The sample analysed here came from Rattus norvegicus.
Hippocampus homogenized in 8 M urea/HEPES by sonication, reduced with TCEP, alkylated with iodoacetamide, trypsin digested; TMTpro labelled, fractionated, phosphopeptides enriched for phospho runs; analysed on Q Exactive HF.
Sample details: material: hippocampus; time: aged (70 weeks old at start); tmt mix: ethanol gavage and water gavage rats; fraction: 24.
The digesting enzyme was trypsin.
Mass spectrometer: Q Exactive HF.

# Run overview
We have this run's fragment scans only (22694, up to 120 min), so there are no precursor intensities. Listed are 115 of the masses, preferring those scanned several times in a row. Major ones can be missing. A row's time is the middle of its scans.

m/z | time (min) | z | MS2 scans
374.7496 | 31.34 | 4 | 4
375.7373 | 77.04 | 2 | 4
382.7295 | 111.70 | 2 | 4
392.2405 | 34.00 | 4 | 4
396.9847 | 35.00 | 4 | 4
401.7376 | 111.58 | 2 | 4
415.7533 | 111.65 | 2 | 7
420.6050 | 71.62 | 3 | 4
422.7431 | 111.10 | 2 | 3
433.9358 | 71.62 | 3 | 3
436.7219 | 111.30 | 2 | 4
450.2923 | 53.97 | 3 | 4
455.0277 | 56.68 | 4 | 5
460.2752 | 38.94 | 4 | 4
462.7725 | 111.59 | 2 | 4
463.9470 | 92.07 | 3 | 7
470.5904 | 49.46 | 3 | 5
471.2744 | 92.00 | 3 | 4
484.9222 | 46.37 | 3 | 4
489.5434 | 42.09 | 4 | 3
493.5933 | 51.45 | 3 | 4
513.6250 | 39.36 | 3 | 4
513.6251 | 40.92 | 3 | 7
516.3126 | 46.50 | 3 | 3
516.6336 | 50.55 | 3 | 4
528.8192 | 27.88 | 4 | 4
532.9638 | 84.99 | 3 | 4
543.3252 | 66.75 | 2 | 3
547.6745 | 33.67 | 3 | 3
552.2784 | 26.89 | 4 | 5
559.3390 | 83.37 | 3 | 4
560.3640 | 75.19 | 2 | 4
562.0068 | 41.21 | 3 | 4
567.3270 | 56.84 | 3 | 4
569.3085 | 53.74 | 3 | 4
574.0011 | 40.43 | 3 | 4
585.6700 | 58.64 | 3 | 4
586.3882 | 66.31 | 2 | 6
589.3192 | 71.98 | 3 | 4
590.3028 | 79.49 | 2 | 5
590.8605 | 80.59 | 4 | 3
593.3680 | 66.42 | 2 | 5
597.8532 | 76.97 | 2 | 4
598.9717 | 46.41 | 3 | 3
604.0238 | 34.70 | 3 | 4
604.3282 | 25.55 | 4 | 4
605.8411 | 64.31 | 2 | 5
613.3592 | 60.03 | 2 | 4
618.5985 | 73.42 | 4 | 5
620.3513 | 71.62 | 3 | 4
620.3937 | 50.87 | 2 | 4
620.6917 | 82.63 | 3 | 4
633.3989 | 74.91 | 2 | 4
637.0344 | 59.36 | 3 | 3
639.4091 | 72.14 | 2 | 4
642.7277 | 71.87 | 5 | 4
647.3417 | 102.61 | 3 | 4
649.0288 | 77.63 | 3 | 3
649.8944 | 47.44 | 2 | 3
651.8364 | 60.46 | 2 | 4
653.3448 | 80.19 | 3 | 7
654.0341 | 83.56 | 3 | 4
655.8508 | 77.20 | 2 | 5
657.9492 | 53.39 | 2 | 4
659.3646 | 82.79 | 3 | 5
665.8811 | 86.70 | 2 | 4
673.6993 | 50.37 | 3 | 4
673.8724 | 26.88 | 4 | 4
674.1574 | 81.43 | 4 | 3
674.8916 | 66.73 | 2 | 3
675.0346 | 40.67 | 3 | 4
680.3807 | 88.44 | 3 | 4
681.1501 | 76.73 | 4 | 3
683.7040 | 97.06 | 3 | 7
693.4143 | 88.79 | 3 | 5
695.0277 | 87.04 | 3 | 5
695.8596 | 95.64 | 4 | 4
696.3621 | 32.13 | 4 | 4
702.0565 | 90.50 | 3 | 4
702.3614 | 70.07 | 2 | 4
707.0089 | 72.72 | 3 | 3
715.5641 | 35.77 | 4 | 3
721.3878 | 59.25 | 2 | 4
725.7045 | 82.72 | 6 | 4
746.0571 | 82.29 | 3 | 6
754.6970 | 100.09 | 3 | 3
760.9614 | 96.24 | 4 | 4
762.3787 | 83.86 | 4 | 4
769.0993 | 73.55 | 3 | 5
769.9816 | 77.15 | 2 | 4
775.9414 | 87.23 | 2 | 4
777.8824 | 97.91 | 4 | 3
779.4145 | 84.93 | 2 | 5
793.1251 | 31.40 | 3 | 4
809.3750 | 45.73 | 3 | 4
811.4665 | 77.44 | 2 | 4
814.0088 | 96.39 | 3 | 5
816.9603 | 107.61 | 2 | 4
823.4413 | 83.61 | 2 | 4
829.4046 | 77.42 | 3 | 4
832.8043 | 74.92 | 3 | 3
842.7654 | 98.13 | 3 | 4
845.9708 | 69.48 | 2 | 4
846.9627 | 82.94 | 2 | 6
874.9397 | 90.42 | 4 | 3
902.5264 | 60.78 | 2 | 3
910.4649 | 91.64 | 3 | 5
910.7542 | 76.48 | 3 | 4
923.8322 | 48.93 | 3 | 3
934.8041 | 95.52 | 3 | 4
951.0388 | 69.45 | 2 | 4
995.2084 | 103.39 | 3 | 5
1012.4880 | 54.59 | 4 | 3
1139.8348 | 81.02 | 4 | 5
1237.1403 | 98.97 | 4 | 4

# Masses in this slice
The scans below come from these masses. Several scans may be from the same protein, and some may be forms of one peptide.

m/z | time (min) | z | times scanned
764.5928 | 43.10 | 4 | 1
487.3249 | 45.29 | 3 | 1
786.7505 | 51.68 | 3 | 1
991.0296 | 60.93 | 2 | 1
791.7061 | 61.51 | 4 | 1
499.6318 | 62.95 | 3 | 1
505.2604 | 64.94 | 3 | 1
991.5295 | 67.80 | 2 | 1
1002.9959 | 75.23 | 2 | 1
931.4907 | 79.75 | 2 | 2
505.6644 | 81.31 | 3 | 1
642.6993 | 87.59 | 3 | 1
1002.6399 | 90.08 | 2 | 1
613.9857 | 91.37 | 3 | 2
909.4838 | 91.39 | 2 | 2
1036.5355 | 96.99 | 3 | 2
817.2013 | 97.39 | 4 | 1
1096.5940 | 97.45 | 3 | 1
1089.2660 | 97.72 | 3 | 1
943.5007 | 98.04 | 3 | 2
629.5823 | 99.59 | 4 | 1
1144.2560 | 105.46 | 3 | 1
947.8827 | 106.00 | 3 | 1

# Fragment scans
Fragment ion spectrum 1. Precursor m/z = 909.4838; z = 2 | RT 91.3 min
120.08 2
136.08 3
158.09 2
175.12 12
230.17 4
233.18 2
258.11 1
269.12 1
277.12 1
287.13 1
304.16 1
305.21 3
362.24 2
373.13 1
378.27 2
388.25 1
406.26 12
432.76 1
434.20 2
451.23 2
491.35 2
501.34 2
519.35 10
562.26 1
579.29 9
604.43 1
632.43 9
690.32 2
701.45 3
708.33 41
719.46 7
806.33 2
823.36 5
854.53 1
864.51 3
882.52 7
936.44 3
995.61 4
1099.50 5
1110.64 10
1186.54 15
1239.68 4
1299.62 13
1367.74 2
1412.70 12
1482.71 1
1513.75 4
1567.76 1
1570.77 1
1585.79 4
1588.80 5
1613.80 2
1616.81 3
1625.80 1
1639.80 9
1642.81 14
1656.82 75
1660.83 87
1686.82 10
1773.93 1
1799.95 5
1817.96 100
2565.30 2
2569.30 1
Assignment: [+304.2071]-TIISYIDEQFER
Conf.: 99%
From: Septin-2 (Septin2, Q91Y81)
Identified fragments: 175.12 y1 | 304.16 y2 | 451.23 y3 | 579.29 y4 | 708.33 y5 | 823.36 y6 | 936.44 y7 | 1099.50 y8 | 1186.54 y9 | 1299.62 y10 | 1412.70 y11 | 406.26 b1 | 519.35 b2 | 632.43 b3 | 719.46 b4 | 882.52 b5 | 995.61 b6 | 1110.64 b7 | 1239.68 b8 | 1367.74 b9 | 158.09 y1-NH3 | 287.13 y2-NH3 | 434.20 y3-NH3 | 562.26 y4-NH3 | 690.32 y5-H2O | 806.33 y6-NH3 | 501.34 b2-H2O | 701.45 b4-H2O | 864.51 b5-H2O | 378.27 a1 | 491.35 a2 | 604.43 a3 | 854.53 a5 | 1817.96 p | 373.13 internal-DEQ | 120.08 Imm-F | 136.08 Imm-Y | 305.21 intact tag

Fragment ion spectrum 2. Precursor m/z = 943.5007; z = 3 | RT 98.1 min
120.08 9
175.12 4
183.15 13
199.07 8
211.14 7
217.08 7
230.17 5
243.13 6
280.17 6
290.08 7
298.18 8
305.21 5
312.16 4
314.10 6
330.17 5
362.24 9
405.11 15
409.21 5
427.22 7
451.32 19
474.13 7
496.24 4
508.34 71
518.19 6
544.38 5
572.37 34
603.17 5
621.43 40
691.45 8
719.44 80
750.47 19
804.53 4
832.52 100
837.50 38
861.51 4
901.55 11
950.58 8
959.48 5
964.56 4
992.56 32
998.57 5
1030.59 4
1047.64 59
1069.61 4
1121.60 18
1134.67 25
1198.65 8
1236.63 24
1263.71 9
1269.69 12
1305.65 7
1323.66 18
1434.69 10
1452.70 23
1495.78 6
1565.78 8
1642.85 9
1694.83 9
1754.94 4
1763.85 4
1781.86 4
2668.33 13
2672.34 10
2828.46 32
Assignment: [+304.2071]-GPLFLC[+57.0215]EDSELESPLSELGK[+304.2071]
Conf.: 99%
From: Sorting nexin 19 (Snx19, D3ZXB9)
Identified fragments: 451.32 y1 | 508.34 y2 | 621.43 y3 | 750.47 y4 | 837.50 y5 | 950.58 y6 | 1047.64 y7 | 1134.67 y8 | 1263.71 y9 | 362.24 b1 | 572.37 b3 | 719.44 b4 | 832.52 b5 | 992.56 b6 | 1121.60 b7 | 1236.63 b8 | 1323.66 b9 | 1452.70 b10 | 1565.78 b11 | 1694.83 b12 | 1781.86 b13 | 1305.65 b9-H2O | 1434.69 b10-H2O | 1763.85 b13-H2O | 544.38 a3 | 691.45 a4 | 804.53 a5 | 964.56 a6 | 183.15 internal-PL-CO | 199.07 internal-SE-H2O | 211.14 internal-PL | 217.08 internal-SE | 243.13 internal-EL | 280.17 internal-SPL-H2O | 290.08 internal-C[+57.0215]E | 298.18 internal-SPL | 312.16 internal-SEL-H2O | 330.17 internal-SEL | 405.11 internal-C[+57.0215]ED | 427.22 internal-LESP | 518.19 internal-LC[+57.0215]ED | 120.08 Imm-F | 305.21 intact tag

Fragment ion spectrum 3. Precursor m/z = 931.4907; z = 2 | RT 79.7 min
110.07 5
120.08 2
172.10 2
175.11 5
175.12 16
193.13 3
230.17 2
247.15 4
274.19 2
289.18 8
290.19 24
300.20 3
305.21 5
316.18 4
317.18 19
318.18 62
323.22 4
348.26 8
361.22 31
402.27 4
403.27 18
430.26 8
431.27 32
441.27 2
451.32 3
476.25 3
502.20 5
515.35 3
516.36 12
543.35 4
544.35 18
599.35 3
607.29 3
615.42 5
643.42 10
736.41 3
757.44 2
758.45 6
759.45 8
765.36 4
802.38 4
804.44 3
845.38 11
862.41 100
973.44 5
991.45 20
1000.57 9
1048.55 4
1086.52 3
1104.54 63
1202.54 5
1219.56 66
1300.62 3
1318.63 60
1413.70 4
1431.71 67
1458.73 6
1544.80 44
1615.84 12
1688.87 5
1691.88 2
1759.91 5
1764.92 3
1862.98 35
Assignment: no reliable match

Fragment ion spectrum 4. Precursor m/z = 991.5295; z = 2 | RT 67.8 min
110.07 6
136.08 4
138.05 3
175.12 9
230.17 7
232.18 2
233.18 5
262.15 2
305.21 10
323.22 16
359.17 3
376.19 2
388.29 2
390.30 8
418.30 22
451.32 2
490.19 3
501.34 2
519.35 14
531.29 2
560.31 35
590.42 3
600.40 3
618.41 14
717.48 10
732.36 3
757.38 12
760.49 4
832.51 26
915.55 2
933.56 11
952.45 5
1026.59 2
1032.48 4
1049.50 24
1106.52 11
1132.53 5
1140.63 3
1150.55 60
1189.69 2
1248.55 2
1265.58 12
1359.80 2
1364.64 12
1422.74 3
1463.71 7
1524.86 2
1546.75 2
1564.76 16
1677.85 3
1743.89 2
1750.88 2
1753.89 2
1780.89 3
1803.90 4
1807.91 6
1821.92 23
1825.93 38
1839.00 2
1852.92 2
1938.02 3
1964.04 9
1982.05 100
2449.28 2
Assignment: [+304.2071]-LTVVDTPGYGDAINSR
Conf.: 99%
From: Septin-2 (Septin2, Q91Y81)
Identified fragments: 175.12 y1 | 262.15 y2 | 376.19 y3 | 560.31 y5 | 732.36 y7 | 952.45 y9 | 1049.50 y10 | 1150.55 y11 | 1265.58 y12 | 1364.64 y13 | 1463.71 y14 | 1564.76 y15 | 418.30 b1 | 519.35 b2 | 618.41 b3 | 717.48 b4 | 832.51 b5 | 933.56 b6 | 1422.74 b11 | 359.17 y3-NH3 | 1032.48 y10-NH3 | 1132.53 y11-H2O | 1248.55 y12-NH3 | 1546.75 y15-H2O | 501.34 b2-H2O | 600.40 b3-H2O | 915.55 b6-H2O | 390.30 a1 | 590.42 a3 | 1982.05 p | 490.19 internal-PGYGD | 136.08 Imm-Y | 305.21 intact tag

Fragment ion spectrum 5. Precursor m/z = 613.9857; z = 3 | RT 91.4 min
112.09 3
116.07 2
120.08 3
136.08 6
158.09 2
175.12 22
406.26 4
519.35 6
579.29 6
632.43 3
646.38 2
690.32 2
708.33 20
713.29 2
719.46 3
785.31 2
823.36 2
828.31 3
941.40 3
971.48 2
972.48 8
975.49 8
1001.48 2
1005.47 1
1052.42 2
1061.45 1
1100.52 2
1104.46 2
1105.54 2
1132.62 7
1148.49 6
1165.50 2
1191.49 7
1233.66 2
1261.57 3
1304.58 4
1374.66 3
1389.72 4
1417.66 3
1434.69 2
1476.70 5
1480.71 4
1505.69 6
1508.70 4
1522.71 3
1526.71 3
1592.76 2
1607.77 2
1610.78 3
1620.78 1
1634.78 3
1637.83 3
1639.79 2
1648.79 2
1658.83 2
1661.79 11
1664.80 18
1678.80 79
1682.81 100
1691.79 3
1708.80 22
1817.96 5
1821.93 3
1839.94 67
Against scan 1, this peptide measures about 21.98 Da heavier. The peaks in common include that scan's b1, b2, b3, b4, y1, y4 and y5. Shifted by that mass: scan 1's b7 to 1132.62, b9 to 1389.72, y11 to 1434.69.
Assignment: [+304.2071]-TIISYIDEQFER, carrying a sodium ion in place of a proton (+21.982 Da) at an undetermined site
Conf.: 90%
From: Septin-2 (Septin2, Q91Y81)
Identified fragments: 175.12 y1 | 579.29 y4 | 708.33 y5 | 1434.69 y11 | 406.26 b1 | 519.35 b2 | 632.43 b3 | 719.46 b4 | 1132.62 b7 | 1389.72 b9 | 158.09 y1-NH3 | 690.32 y5-H2O | 828.31 y6-NH3 | 941.40 y7-NH3 | 1104.46 y8-NH3 | 1191.49 y9-NH3 | 1304.58 y10-NH3 | 1417.66 y11-NH3 | 1648.79 b11-NH3 | 1839.94 p | 112.09 Imm-R-NH3 | 120.08 Imm-F | 136.08 Imm-Y

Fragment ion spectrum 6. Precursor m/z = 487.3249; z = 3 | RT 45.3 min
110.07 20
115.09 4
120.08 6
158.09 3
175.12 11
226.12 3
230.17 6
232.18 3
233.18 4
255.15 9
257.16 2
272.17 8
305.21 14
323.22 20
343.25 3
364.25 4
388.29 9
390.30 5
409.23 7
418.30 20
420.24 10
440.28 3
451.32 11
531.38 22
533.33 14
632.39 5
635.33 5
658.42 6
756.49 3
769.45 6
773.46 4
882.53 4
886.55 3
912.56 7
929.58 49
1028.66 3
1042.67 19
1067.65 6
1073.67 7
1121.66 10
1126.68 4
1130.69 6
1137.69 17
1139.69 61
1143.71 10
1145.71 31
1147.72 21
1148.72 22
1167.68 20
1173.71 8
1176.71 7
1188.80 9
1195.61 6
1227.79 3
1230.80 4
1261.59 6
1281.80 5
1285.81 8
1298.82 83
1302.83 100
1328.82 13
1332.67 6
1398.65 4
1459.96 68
Assignment: [+304.2071]-LLPQK[+304.2071]PR
Conf.: 98%
From: A-kinase anchor protein 6 (Akap6, Q9WVC7)
Identified fragments: 175.12 y1 | 272.17 y2 | 929.58 y5 | 1042.67 y6 | 418.30 b1 | 531.38 b2 | 756.49 b4 | 1188.80 b5 | 158.09 y1-NH3 | 255.15 y2-NH3 | 912.56 y5-NH3 | 390.30 a1 | 1459.96 p | 305.21 intact tag

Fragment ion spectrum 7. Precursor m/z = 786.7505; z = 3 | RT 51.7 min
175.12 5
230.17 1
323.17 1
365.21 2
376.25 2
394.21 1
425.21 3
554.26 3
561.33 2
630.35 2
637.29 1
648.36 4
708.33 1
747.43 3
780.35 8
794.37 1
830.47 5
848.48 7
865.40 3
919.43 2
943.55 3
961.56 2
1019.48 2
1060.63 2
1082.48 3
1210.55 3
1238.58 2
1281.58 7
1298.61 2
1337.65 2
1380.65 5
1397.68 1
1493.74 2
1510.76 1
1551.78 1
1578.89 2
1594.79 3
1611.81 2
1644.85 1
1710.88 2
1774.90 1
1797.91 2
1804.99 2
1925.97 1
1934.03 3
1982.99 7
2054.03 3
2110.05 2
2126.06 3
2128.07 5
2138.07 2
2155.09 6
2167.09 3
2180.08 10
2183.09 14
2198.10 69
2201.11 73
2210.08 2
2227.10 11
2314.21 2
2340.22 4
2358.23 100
Assignment: [+304.2071]-AGQSVTIVAQYRPEEYSR
Conf.: 99%
From: Disks large homolog 3 (Dlg3, Q62936)
Identified fragments: 175.12 y1 | 425.21 y3 | 554.26 y4 | 780.35 y6 | 1298.61 y10 | 1397.68 y11 | 1510.76 y12 | 1611.81 y13 | 1710.88 y14 | 1797.91 y15 | 1925.97 y16 | 1982.99 y17 | 376.25 b1 | 561.33 b3 | 648.36 b4 | 747.43 b5 | 848.48 b6 | 961.56 b7 | 1060.63 b8 | 1578.89 b12 | 1804.99 b14 | 1934.03 b15 | 919.43 y7-NH3 | 1082.48 y8-NH3 | 1210.55 y9-NH3 | 1281.58 y10-NH3 | 1380.65 y11-NH3 | 1493.74 y12-NH3 | 1594.79 y13-NH3 | 630.35 b4-H2O | 830.47 b6-H2O | 943.55 b7-H2O | 2167.09 b17-NH3 | 2358.23 p

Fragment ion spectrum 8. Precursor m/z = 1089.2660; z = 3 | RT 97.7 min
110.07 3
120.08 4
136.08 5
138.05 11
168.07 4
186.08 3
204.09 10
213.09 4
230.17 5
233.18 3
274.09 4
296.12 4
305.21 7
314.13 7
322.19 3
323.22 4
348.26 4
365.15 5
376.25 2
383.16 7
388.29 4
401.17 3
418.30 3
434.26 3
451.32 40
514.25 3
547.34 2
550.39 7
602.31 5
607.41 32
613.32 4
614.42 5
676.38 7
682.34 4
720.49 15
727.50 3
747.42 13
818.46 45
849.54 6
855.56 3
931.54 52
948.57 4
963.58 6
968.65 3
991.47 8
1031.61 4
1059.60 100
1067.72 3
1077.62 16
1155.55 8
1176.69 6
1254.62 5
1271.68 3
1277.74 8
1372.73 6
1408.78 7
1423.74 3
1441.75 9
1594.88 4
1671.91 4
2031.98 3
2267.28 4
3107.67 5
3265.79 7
Assignment: [+304.2071]-ELEAAIQPDTSLVSVMTVNNEIGVK[+304.2071]
Conf.: 99%
From: Cysteine desulfurase (Nfs1, Q99P39)
Identified fragments: 451.32 y1 | 550.39 y2 | 607.41 y3 | 720.49 y4 | 849.54 y5 | 963.58 y6 | 1077.62 y7 | 1176.69 y8 | 1277.74 y9 | 1408.78 y10 | 1594.88 y12 | 434.26 b1 | 547.34 b2 | 676.38 b3 | 747.42 b4 | 818.46 b5 | 931.54 b6 | 1059.60 b7 | 1271.68 b9 | 1372.73 b10 | 1671.91 b13 | 1441.75 b11-H2O | 1031.61 a7 | 3265.79 p | 213.09 internal-PD | 296.12 internal-PDT-H2O | 314.13 internal-PDT | 401.17 internal-PDTS | 514.25 internal-PDTSL | 613.32 internal-PDTSLV | 305.21 intact tag

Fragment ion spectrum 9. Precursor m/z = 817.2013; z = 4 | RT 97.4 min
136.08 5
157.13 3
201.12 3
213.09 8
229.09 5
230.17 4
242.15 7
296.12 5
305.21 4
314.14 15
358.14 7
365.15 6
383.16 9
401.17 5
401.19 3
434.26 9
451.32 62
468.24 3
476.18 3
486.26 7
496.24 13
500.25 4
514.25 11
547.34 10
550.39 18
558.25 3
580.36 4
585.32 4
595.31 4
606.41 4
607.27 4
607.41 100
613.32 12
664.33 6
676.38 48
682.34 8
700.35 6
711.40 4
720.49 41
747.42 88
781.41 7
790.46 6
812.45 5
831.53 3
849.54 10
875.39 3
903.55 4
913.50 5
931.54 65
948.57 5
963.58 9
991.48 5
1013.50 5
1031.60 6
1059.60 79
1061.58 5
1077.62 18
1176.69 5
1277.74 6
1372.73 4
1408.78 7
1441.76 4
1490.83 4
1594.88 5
Same neutral mass as scan 8, in a different charge state and at about the same time. The peaks in common include that scan's y4, y5, y6, y7, y8, y9, y10 and y12.
Assignment: [+304.2071]-ELEAAIQPDTSLVSVMTVNNEIGVK[+304.2071]
Conf.: 99%
From: Cysteine desulfurase (Nfs1, Q99P39)
Identified fragments: 451.32 y1 | 550.39 y2 | 607.41 y3 | 720.49 y4 | 849.54 y5 | 963.58 y6 | 1077.62 y7 | 1176.69 y8 | 1277.74 y9 | 1408.78 y10 | 1594.88 y12 | 434.26 b1 | 547.34 b2 | 676.38 b3 | 747.42 b4 | 931.54 b6 | 1059.60 b7 | 1372.73 b10 | 831.53 y5-H2O | 1490.83 y11-NH3 | 1441.76 b11-H2O | 903.55 a6 | 1031.60 a7 | 201.12 internal-SL | 213.09 internal-PD | 229.09 internal-NN | 242.15 internal-IQ | 296.12 internal-PDT-H2O | 314.14 internal-PDT | 358.14 internal-NNE | 401.17 internal-PDTS | 514.25 internal-PDTSL | 613.32 internal-PDTSLV | 305.21 intact tag

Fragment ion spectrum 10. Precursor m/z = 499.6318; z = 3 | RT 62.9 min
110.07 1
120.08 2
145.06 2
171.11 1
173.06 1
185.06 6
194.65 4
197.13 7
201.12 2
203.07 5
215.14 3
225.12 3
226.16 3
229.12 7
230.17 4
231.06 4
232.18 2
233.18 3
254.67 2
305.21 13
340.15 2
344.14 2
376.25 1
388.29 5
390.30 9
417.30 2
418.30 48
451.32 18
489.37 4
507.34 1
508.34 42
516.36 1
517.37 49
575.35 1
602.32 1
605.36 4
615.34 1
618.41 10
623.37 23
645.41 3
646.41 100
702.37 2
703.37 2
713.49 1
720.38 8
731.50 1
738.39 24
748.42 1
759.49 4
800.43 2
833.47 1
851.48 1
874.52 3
Assignment: [+304.2071]-LVEIDN[+0.9840]GK[+304.2071]
Conf.: 99%
From: Prelamin-A/C (Lmna, P48679)
Identified fragments: 451.32 y1 | 226.16 y1 2+ | 508.34 y2 | 254.67 y2 2+ | 623.37 y3 | 738.39 y4 | 851.48 y5 | 418.30 b1 | 517.37 b2 | 646.41 b3 | 759.49 b4 | 874.52 b5 | 605.36 y3-H2O | 720.38 y4-H2O | 833.47 y5-H2O | 390.30 a1 | 489.37 a2 | 618.41 a3 | 731.50 a4 | 145.06 internal-N[+0.9840]G-CO | 173.06 internal-N[+0.9840]G | 201.12 internal-VE-CO | 203.07 internal-DN[+0.9840]-CO | 229.12 internal-VE | 231.06 internal-DN[+0.9840] | 344.14 internal-IDN[+0.9840] | 305.21 intact tag

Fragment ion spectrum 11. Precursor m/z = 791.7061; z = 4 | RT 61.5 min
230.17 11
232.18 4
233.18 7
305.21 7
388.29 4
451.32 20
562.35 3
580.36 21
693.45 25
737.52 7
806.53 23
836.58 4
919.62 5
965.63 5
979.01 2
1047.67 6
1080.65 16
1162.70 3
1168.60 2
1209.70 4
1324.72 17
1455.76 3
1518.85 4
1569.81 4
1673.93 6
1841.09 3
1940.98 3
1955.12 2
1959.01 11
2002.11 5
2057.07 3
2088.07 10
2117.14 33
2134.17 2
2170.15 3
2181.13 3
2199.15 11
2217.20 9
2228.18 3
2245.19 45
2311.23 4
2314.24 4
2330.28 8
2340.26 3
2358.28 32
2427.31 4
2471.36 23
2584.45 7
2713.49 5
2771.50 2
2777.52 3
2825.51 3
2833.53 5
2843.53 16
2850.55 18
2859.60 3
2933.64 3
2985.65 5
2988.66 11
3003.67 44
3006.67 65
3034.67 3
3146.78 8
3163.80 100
Assignment: [+304.2071]-K[+304.2071]VEN[+0.9840]EDMNK[+304.2071]DQILLEK[+304.2071]
Conf.: 99%
From: Septin-2 (Septin2, Q91Y81)
Identified fragments: 451.32 y1 | 580.36 y2 | 693.45 y3 | 806.53 y4 | 919.62 y5 | 1047.67 y6 | 1162.70 y7 | 1955.12 y11 | 2427.31 y15 | 737.52 b1 | 836.58 b2 | 965.63 b3 | 1080.65 b4 | 1209.70 b5 | 1324.72 b6 | 1455.76 b7 | 1569.81 b8 | 2002.11 b9 | 2117.14 b10 | 2245.19 b11 | 2358.28 b12 | 2471.36 b13 | 2584.45 b14 | 2713.49 b15 | 562.35 y2-H2O | 2228.18 b11-NH3 | 2340.26 b12-H2O | 2217.20 a11 | 2330.28 a12 | 3163.80 p | 305.21 intact tag

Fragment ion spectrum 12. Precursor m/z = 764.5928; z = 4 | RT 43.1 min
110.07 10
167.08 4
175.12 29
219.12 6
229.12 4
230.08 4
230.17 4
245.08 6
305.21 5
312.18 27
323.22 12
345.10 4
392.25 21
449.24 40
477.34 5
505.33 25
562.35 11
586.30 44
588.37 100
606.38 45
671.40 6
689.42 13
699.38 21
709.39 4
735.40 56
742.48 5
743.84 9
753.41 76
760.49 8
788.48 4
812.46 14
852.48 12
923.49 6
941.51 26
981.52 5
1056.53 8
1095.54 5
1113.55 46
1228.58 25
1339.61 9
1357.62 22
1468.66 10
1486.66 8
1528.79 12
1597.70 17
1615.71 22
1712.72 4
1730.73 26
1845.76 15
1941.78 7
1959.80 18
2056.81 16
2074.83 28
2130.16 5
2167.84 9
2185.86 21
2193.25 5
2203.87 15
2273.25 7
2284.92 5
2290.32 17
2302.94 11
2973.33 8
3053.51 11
Assignment: [+304.2071]-SLTM[+15.9949]VEDNDDEEEDGDELLHHHR
Conf.: 99%
From: Prelamin-A/C (Lmna, P48679)
Identified fragments: 175.12 y1 | 312.18 y2 | 449.24 y3 | 586.30 y4 | 699.38 y5 | 812.46 y6 | 941.51 y7 | 1056.53 y8 | 1113.55 y9 | 1228.58 y10 | 1357.62 y11 | 1486.66 y12 | 743.84 y12 2+ | 1615.71 y13 | 1730.73 y14 | 1845.76 y15 | 1959.80 y16 | 2074.83 y17 | 2203.87 y18 | 2302.94 y19 | 392.25 b1 | 505.33 b2 | 606.38 b3 | 753.41 b4 | 852.48 b5 | 981.52 b6 | 923.49 y7-H2O | 1095.54 y9-H2O | 1339.61 y11-H2O | 1468.66 y12-H2O | 1597.70 y13-H2O | 1712.72 y14-H2O | 1941.78 y16-H2O | 2056.81 y17-H2O | 2185.86 y18-H2O | 2284.92 y19-H2O | 588.37 b3-H2O | 689.42 b4-CH4SO | 735.40 b4-H2O | 788.48 b5-CH4SO | 477.34 a2 | 229.12 internal-VE | 230.08 internal-DN | 245.08 internal-ED | 345.10 internal-DND | 110.07 Imm-H | 305.21 intact tag

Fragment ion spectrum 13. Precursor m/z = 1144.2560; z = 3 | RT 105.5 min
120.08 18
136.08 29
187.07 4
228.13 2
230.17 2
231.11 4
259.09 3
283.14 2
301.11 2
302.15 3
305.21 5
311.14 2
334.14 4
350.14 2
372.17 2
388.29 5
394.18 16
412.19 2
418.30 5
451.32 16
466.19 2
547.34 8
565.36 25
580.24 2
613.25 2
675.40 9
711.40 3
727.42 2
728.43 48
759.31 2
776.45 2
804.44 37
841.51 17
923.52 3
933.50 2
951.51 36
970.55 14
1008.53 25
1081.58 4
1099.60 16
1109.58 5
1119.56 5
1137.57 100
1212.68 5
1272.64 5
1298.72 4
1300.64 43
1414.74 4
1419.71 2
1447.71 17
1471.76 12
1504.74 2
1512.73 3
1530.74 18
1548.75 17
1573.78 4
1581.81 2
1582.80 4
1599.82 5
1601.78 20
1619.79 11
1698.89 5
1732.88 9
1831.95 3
Assignment: [+304.2071]-LEQEFGEYFTAIVQGDSLEEIYNK[+304.2071]
Conf.: 99%
From: Disks large homolog 3 (Dlg3, Q62936)
Identified fragments: 451.32 y1 | 565.36 y2 | 728.43 y3 | 841.51 y4 | 970.55 y5 | 1099.60 y6 | 1212.68 y7 | 1414.74 y9 | 1471.76 y10 | 1599.82 y11 | 1698.89 y12 | 418.30 b1 | 547.34 b2 | 675.40 b3 | 804.44 b4 | 951.51 b5 | 1008.53 b6 | 1137.57 b7 | 1300.64 b8 | 1447.71 b9 | 1548.75 b10 | 1619.79 b11 | 1732.88 b12 | 1831.95 b13 | 711.40 y3-NH3 | 1081.58 y6-H2O | 1581.81 y11-H2O | 1582.80 y11-NH3 | 933.50 b5-H2O | 1119.56 b7-H2O | 1530.74 b10-H2O | 1601.78 b11-H2O | 776.45 a4 | 923.52 a5 | 1109.58 a7 | 1272.64 a8 | 1419.71 a9 | 187.07 internal-GE | 228.13 internal-VQ | 283.14 internal-YF-CO | 301.11 internal-QGD | 311.14 internal-YF | 334.14 internal-EFG | 350.14 internal-GEY | 372.17 internal-LEE | 394.18 internal-YFT-H2O | 412.19 internal-YFT | 120.08 Imm-F | 136.08 Imm-Y | 305.21 intact tag

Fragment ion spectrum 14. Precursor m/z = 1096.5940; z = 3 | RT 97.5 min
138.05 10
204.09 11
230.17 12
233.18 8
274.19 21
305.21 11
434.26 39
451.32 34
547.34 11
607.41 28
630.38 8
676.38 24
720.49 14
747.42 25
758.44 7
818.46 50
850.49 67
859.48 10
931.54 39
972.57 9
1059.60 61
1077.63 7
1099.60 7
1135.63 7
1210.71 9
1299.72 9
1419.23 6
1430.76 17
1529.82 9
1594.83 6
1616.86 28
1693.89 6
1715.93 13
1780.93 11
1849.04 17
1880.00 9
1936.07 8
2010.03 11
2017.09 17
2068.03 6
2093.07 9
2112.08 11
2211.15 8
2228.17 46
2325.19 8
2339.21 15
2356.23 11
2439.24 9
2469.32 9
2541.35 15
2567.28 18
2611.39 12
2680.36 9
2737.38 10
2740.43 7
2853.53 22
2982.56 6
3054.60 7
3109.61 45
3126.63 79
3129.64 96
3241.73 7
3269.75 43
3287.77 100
Assignment: unidentified

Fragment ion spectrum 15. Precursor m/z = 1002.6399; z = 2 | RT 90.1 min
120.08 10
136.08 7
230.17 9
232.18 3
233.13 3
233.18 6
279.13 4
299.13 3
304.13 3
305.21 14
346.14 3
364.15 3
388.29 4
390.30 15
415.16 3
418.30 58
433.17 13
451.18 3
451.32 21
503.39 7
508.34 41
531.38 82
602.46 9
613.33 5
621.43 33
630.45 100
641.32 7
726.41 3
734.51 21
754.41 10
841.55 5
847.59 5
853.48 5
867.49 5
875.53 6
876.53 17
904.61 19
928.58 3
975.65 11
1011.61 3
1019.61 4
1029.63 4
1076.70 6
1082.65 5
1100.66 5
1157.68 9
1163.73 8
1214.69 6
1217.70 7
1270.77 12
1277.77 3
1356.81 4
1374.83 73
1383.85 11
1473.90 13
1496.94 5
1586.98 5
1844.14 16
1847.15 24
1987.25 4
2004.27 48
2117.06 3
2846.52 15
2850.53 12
Assignment: [+304.2071]-IIVPNSTAGLIIGK[+304.2071]
Conf.: 60%
Competing matches: [+304.2071]-LIVPNSTAGLIIGK[+304.2071] [35%]
I/L variants: identical fragment masses.
From: RNA-binding protein Nova-1 (Nova1, Q80WA4)
Identified fragments (first sequence): 451.32 y1 | 508.34 y2 | 621.43 y3 | 734.51 y4 | 847.59 y5 | 904.61 y6 | 975.65 y7 | 1076.70 y8 | 1163.73 y9 | 1277.77 y10 | 1374.83 y11 | 1473.90 y12 | 1586.98 y13 | 418.30 b1 | 531.38 b2 | 630.45 b3 | 841.55 b5 | 928.58 b6 | 1029.63 b7 | 1100.66 b8 | 1157.68 b9 | 1270.77 b10 | 1383.85 b11 | 1496.94 b12 | 1356.81 y11-H2O | 1011.61 b7-H2O | 1082.65 b8-H2O | 390.30 a1 | 503.39 a2 | 602.46 a3 | 2004.27 p | 299.13 internal-PNS | 305.21 intact tag

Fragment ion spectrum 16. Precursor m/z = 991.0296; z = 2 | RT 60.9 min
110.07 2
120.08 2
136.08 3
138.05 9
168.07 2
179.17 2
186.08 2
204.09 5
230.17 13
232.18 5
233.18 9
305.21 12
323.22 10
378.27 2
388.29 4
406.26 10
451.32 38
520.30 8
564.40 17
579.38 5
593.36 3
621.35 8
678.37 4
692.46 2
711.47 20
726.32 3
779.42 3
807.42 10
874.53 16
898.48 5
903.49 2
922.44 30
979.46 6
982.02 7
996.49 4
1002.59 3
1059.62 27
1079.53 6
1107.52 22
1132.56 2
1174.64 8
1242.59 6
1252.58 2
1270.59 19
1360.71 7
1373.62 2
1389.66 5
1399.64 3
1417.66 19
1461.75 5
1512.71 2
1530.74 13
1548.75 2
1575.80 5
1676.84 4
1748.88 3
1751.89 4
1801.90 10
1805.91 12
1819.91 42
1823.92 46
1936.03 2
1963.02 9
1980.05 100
Assignment: [+304.2071]-TNTGEDGQYFLK[+304.2071]
Conf.: 99%
From: RNA-binding protein Nova-1 (Nova1, Q80WA4)
Identified fragments: 451.32 y1 | 564.40 y2 | 711.47 y3 | 874.53 y4 | 1002.59 y5 | 1059.62 y6 | 1174.64 y7 | 1360.71 y9 | 1461.75 y10 | 1575.80 y11 | 406.26 b1 | 520.30 b2 | 621.35 b3 | 678.37 b4 | 807.42 b5 | 922.44 b6 | 979.46 b7 | 1107.52 b8 | 1270.59 b9 | 1417.66 b10 | 1530.74 b11 | 1252.58 b9-H2O | 1399.64 b10-H2O | 378.27 a1 | 593.36 a3 | 779.42 a5 | 1079.53 a8 | 1242.59 a9 | 1389.66 a10 | 982.02 p-H2O 2+ | 120.08 Imm-F | 136.08 Imm-Y | 305.21 intact tag

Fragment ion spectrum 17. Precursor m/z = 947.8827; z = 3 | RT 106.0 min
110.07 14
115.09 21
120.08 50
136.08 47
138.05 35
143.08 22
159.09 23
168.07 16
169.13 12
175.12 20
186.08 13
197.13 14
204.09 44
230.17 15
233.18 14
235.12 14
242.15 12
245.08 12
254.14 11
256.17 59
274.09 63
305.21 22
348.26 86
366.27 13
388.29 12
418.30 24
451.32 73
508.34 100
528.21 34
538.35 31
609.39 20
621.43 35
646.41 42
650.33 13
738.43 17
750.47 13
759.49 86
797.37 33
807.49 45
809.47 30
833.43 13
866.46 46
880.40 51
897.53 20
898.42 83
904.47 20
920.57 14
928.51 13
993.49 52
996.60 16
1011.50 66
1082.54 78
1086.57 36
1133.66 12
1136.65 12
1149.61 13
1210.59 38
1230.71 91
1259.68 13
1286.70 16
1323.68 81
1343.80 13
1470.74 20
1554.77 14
Assignment: [+304.2071]-LLDLPWEDVLLPHVLNWVPLR
Conf.: 99%
From: F-box/LRR-repeat protein 15 (Fbxl15, D4ABB4)
Identified fragments: 175.12 y1 | 897.53 y7 | 996.60 y8 | 1133.66 y9 | 1230.71 y10 | 1343.80 y11 | 418.30 b1 | 646.41 b3 | 759.49 b4 | 1286.70 b8 | 110.07 Imm-H | 159.09 Imm-W | 305.21 intact tag

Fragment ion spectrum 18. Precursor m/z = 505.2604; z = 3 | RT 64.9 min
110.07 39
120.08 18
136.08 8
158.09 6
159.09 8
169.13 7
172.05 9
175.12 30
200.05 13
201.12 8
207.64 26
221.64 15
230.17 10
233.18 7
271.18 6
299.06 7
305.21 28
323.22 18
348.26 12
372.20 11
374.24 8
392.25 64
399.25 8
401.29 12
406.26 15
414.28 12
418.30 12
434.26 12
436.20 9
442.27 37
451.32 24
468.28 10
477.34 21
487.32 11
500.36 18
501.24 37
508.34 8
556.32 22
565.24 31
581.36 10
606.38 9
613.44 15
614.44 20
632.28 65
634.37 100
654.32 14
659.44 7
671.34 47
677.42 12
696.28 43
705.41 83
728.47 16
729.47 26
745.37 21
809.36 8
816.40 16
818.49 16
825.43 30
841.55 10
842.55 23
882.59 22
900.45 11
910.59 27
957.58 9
Assignment: [+304.2071]-SIEALMEM[+15.9949]NR
Conf.: 99%
From: Disks large homolog 3 (Dlg3, Q62936)
Identified fragments: 175.12 y1 | 436.20 y3 | 565.24 y4 | 696.28 y5 | 809.36 y6 | 392.25 b1 | 634.37 b3 | 705.41 b4 | 818.49 b5 | 158.09 y1-NH3 | 372.20 y3-CH4SO | 501.24 y4-CH4SO | 632.28 y5-CH4SO | 745.37 y6-CH4SO | 816.40 y7-CH4SO | 487.32 b2-H2O | 477.34 a2 | 606.38 a3 | 677.42 a4 | 305.21 intact tag

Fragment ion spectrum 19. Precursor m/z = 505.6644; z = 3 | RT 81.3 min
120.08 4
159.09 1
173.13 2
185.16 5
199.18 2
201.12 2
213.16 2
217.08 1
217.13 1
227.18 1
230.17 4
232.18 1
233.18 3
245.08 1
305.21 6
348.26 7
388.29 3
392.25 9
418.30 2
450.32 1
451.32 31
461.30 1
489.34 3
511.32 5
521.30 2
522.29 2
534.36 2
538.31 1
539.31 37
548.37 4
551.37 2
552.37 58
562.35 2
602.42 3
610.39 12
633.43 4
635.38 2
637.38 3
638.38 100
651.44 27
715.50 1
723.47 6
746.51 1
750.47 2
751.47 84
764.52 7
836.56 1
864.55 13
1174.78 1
Assignment: [+304.2071]-SFVIIVTK[+304.2071]
Conf.: 99%
From: Phosphopantothenate--cysteine ligase (Ppcs, D4A6X7)
Identified fragments: 451.32 y1 | 552.37 y2 | 651.44 y3 | 764.52 y4 | 392.25 b1 | 539.31 b2 | 638.38 b3 | 751.47 b4 | 864.55 b5 | 534.36 y2-H2O | 633.43 y3-H2O | 746.51 y4-H2O | 521.30 b2-H2O | 511.32 a2 | 610.39 a3 | 723.47 a4 | 836.56 a5 | 173.13 internal-VT-CO | 185.16 internal-VI-CO | 199.18 internal-II-CO | 201.12 internal-VT | 213.16 internal-VI | 227.18 internal-II | 120.08 Imm-F | 305.21 intact tag

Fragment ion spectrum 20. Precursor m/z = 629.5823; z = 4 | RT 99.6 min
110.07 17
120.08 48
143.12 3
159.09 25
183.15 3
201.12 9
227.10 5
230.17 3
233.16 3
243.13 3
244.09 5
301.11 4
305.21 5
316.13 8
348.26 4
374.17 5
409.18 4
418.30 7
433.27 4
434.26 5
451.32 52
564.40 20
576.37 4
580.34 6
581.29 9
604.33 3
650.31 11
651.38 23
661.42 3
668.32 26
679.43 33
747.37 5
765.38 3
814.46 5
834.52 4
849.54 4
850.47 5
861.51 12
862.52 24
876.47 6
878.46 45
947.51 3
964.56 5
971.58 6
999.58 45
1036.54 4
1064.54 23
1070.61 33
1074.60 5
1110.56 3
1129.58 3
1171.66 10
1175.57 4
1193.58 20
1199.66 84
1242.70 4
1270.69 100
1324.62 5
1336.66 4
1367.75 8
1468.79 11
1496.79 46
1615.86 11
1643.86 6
Assignment: [+304.2071]-EM[+15.9949]SPLWEMVQDGIDLK[+304.2071]
Conf.: 99%
From: Cysteine desulfurase (Nfs1, Q99P39)
Identified fragments: 451.32 y1 | 564.40 y2 | 679.43 y3 | 849.54 y5 | 964.56 y6 | 434.26 b1 | 581.29 b2 | 668.32 b3 | 765.38 b4 | 878.46 b5 | 1064.54 b6 | 1193.58 b7 | 1324.62 b8 | 661.42 y3-H2O | 604.33 b3-CH4SO | 650.31 b3-H2O | 747.37 b4-H2O | 814.46 b5-CH4SO | 1129.58 b7-CH4SO | 1175.57 b7-H2O | 850.47 a5 | 1036.54 a6 | 301.11 internal-QDG | 159.09 Imm-W | 305.21 intact tag

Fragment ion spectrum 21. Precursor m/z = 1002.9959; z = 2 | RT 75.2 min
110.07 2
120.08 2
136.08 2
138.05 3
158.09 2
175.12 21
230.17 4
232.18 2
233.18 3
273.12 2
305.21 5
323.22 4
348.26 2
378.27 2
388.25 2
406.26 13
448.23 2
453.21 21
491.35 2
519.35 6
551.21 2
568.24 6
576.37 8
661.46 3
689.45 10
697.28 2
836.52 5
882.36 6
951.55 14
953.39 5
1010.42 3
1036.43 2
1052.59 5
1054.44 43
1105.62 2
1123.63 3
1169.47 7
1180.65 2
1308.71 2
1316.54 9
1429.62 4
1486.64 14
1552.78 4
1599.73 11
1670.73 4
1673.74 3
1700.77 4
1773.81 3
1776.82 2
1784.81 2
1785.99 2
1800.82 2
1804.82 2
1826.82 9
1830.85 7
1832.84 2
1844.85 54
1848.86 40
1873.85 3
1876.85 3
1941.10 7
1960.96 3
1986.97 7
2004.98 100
Assignment: [+304.2071]-TLGLFDTAGQEDYDR
Conf.: 99%
From: Cell division control protein 42 homolog (Cdc42, Q8CFN2)
Identified fragments: 175.12 y1 | 453.21 y3 | 568.24 y4 | 697.28 y5 | 882.36 y7 | 953.39 y8 | 1054.44 y9 | 1169.47 y10 | 1316.54 y11 | 1429.62 y12 | 1486.64 y13 | 1599.73 y14 | 406.26 b1 | 519.35 b2 | 576.37 b3 | 689.45 b4 | 836.52 b5 | 951.55 b6 | 1052.59 b7 | 1123.63 b8 | 1180.65 b9 | 1308.71 b10 | 1552.78 b12 | 158.09 y1-NH3 | 273.12 y2-NH3 | 551.21 y4-NH3 | 1036.43 y9-H2O | 1105.62 b8-H2O | 378.27 a1 | 491.35 a2 | 661.46 a4 | 2004.98 p | 120.08 Imm-F | 136.08 Imm-Y | 305.21 intact tag

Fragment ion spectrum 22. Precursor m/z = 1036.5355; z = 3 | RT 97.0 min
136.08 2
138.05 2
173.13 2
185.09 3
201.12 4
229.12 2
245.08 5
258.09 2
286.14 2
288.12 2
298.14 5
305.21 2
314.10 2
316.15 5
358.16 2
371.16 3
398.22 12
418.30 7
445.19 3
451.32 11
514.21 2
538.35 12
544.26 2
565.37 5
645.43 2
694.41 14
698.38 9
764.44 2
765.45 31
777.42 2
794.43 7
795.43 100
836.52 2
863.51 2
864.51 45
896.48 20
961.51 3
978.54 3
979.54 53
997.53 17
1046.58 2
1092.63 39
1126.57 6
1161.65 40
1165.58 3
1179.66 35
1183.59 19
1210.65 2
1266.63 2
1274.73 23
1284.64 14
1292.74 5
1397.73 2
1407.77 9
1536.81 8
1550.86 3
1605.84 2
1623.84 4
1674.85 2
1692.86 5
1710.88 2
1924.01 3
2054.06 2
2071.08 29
Assignment: [+304.2071]-LFEAVDLSIDESSLTGETTPC[+57.0215]SK[+304.2071]
Conf.: 99%
From: Calcium-transporting ATPase type 2C member 1 (Atp2c1, Q64566)
Identified fragments: 451.32 y1 | 538.35 y2 | 698.38 y3 | 795.43 y4 | 398.22 y4 2+ | 896.48 y5 | 997.53 y6 | 1126.57 y7 | 1183.59 y8 | 1284.64 y9 | 1397.73 y10 | 418.30 b1 | 565.37 b2 | 694.41 b3 | 765.45 b4 | 864.51 b5 | 979.54 b6 | 1092.63 b7 | 1179.66 b8 | 1292.74 b9 | 1407.77 b10 | 1536.81 b11 | 1623.84 b12 | 1710.88 b13 | 777.42 y4-H2O | 1165.58 y8-H2O | 1266.63 y9-H2O | 1161.65 b8-H2O | 1274.73 b9-H2O | 1605.84 b12-H2O | 1692.86 b13-H2O | 836.52 a5 | 173.13 internal-LS-CO | 201.12 internal-LS | 229.12 internal-DL | 245.08 internal-DE | 258.09 internal-PC[+57.0215] | 286.14 internal-AVD | 288.12 internal-TGE | 298.14 internal-DLS-H2O | 316.15 internal-DLS | 358.16 internal-IDE | 445.19 internal-SIDE | 305.21 intact tag

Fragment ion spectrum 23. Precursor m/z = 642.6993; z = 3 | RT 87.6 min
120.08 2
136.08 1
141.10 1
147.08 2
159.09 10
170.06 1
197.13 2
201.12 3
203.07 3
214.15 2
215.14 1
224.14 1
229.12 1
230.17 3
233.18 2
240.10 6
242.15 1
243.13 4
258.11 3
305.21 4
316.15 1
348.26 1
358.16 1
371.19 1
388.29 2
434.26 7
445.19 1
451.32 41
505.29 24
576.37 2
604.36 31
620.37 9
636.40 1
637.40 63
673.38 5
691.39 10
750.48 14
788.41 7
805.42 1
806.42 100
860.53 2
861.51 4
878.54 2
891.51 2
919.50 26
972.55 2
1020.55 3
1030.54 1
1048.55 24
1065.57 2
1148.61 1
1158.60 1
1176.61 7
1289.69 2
Assignment: [+304.2071]-EAVSDLEQLWK[+304.2071]
Conf.: 99%
From: Signal recognition particle subunit SRP72 (rCG_57035, A6JCW4)
Identified fragments: 451.32 y1 | 637.40 y2 | 750.48 y3 | 878.54 y4 | 434.26 b1 | 505.29 b2 | 604.36 b3 | 691.39 b4 | 806.42 b5 | 919.50 b6 | 1048.55 b7 | 1176.61 b8 | 1289.69 b9 | 620.37 y2-NH3 | 860.53 y4-H2O | 861.51 y4-NH3 | 673.38 b4-H2O | 788.41 b5-H2O | 1030.54 b7-H2O | 1158.60 b8-H2O | 576.37 a3 | 891.51 a6 | 1020.55 a7 | 1148.61 a8 | 201.12 internal-DL-CO | 203.07 internal-SD | 214.15 internal-QL-CO | 215.14 internal-LE-CO | 229.12 internal-DL | 240.10 internal-EQ-H2O | 242.15 internal-QL | 243.13 internal-LE | 258.11 internal-EQ | 316.15 internal-SDL | 358.16 internal-DLE | 371.19 internal-LEQ | 445.19 internal-SDLE | 159.09 Imm-W | 305.21 intact tag

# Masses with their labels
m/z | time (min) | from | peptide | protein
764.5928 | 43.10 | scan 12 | [+304.2071]-SLTM[+15.9949]VEDNDDEEEDGDELLHHHR | Lmna
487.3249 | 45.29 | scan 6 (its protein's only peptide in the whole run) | [+304.2071]-LLPQK[+304.2071]PR | Akap6 (rests on one peptide)
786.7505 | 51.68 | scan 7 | [+304.2071]-AGQSVTIVAQYRPEEYSR | Dlg3
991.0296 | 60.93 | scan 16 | [+304.2071]-TNTGEDGQYFLK[+304.2071] | Nova1
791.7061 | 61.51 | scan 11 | [+304.2071]-K[+304.2071]VEN[+0.9840]EDMNK[+304.2071]DQILLEK[+304.2071] | Septin2
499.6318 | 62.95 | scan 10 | [+304.2071]-LVEIDN[+0.9840]GK[+304.2071] | Lmna
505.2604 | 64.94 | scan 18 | [+304.2071]-SIEALMEM[+15.9949]NR | Dlg3
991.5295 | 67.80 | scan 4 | [+304.2071]-LTVVDTPGYGDAINSR | Septin2
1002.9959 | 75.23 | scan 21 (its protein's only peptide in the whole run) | [+304.2071]-TLGLFDTAGQEDYDR | Cdc42 (rests on one peptide)
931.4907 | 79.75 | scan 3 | not assigned | -
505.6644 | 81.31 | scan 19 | [+304.2071]-SFVIIVTK[+304.2071] | Ppcs
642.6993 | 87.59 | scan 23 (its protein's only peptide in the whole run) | [+304.2071]-EAVSDLEQLWK[+304.2071] | Signal recognition particle subunit SRP72 (A6JCW4) (rests on one peptide)
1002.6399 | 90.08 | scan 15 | [+304.2071]-IIVPNSTAGLIIGK[+304.2071] (I or L uncertain) | Nova1
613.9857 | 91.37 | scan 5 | [+304.2071]-TIISYIDEQFER + a sodium ion in place of a proton (+21.982 Da) (site open) | Septin2
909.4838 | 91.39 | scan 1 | [+304.2071]-TIISYIDEQFER | Septin2
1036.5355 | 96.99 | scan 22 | [+304.2071]-LFEAVDLSIDESSLTGETTPC[+57.0215]SK[+304.2071] | Atp2c1
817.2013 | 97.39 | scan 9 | [+304.2071]-ELEAAIQPDTSLVSVMTVNNEIGVK[+304.2071] | Nfs1
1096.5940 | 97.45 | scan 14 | not assigned | -
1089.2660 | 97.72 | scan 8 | [+304.2071]-ELEAAIQPDTSLVSVMTVNNEIGVK[+304.2071] | Nfs1
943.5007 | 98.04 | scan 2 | [+304.2071]-GPLFLC[+57.0215]EDSELESPLSELGK[+304.2071] | Snx19
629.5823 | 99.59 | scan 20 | [+304.2071]-EM[+15.9949]SPLWEMVQDGIDLK[+304.2071] | Nfs1
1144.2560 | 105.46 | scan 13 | [+304.2071]-LEQEFGEYFTAIVQGDSLEEIYNK[+304.2071] | Dlg3
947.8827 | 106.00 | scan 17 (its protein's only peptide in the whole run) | [+304.2071]-LLDLPWEDVLLPHVLNWVPLR | Fbxl15 (rests on one peptide)

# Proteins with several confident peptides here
- Scans 1, 4, 5 and 11: 3 peptides of Septin-2 (Septin2, Q91Y81). These scans cover residues 97-112, 117-128 and 310-325 of its 361 residues.
- Scans 7, 13 and 18: 3 peptides of Disks large homolog 3 (Dlg3, Q62936). These scans cover residues 473-490, 779-788 and 805-828 of its 849 residues.
- Scans 8, 9 and 20: 2 peptides of Cysteine desulfurase (Nfs1, Q99P39). These scans cover residues 182-206 and 429-444 of its 451 residues.
- Scans 10 and 12: 2 peptides of Prelamin-A/C (Lmna, P48679). These scans cover residues 226-233 and 546-568 of its 665 residues.
- Scans 15 and 16: 2 peptides of RNA-binding protein Nova-1 (Nova1, Q80WA4). These scans cover residues 41-52 and 151-164 of its 474 residues.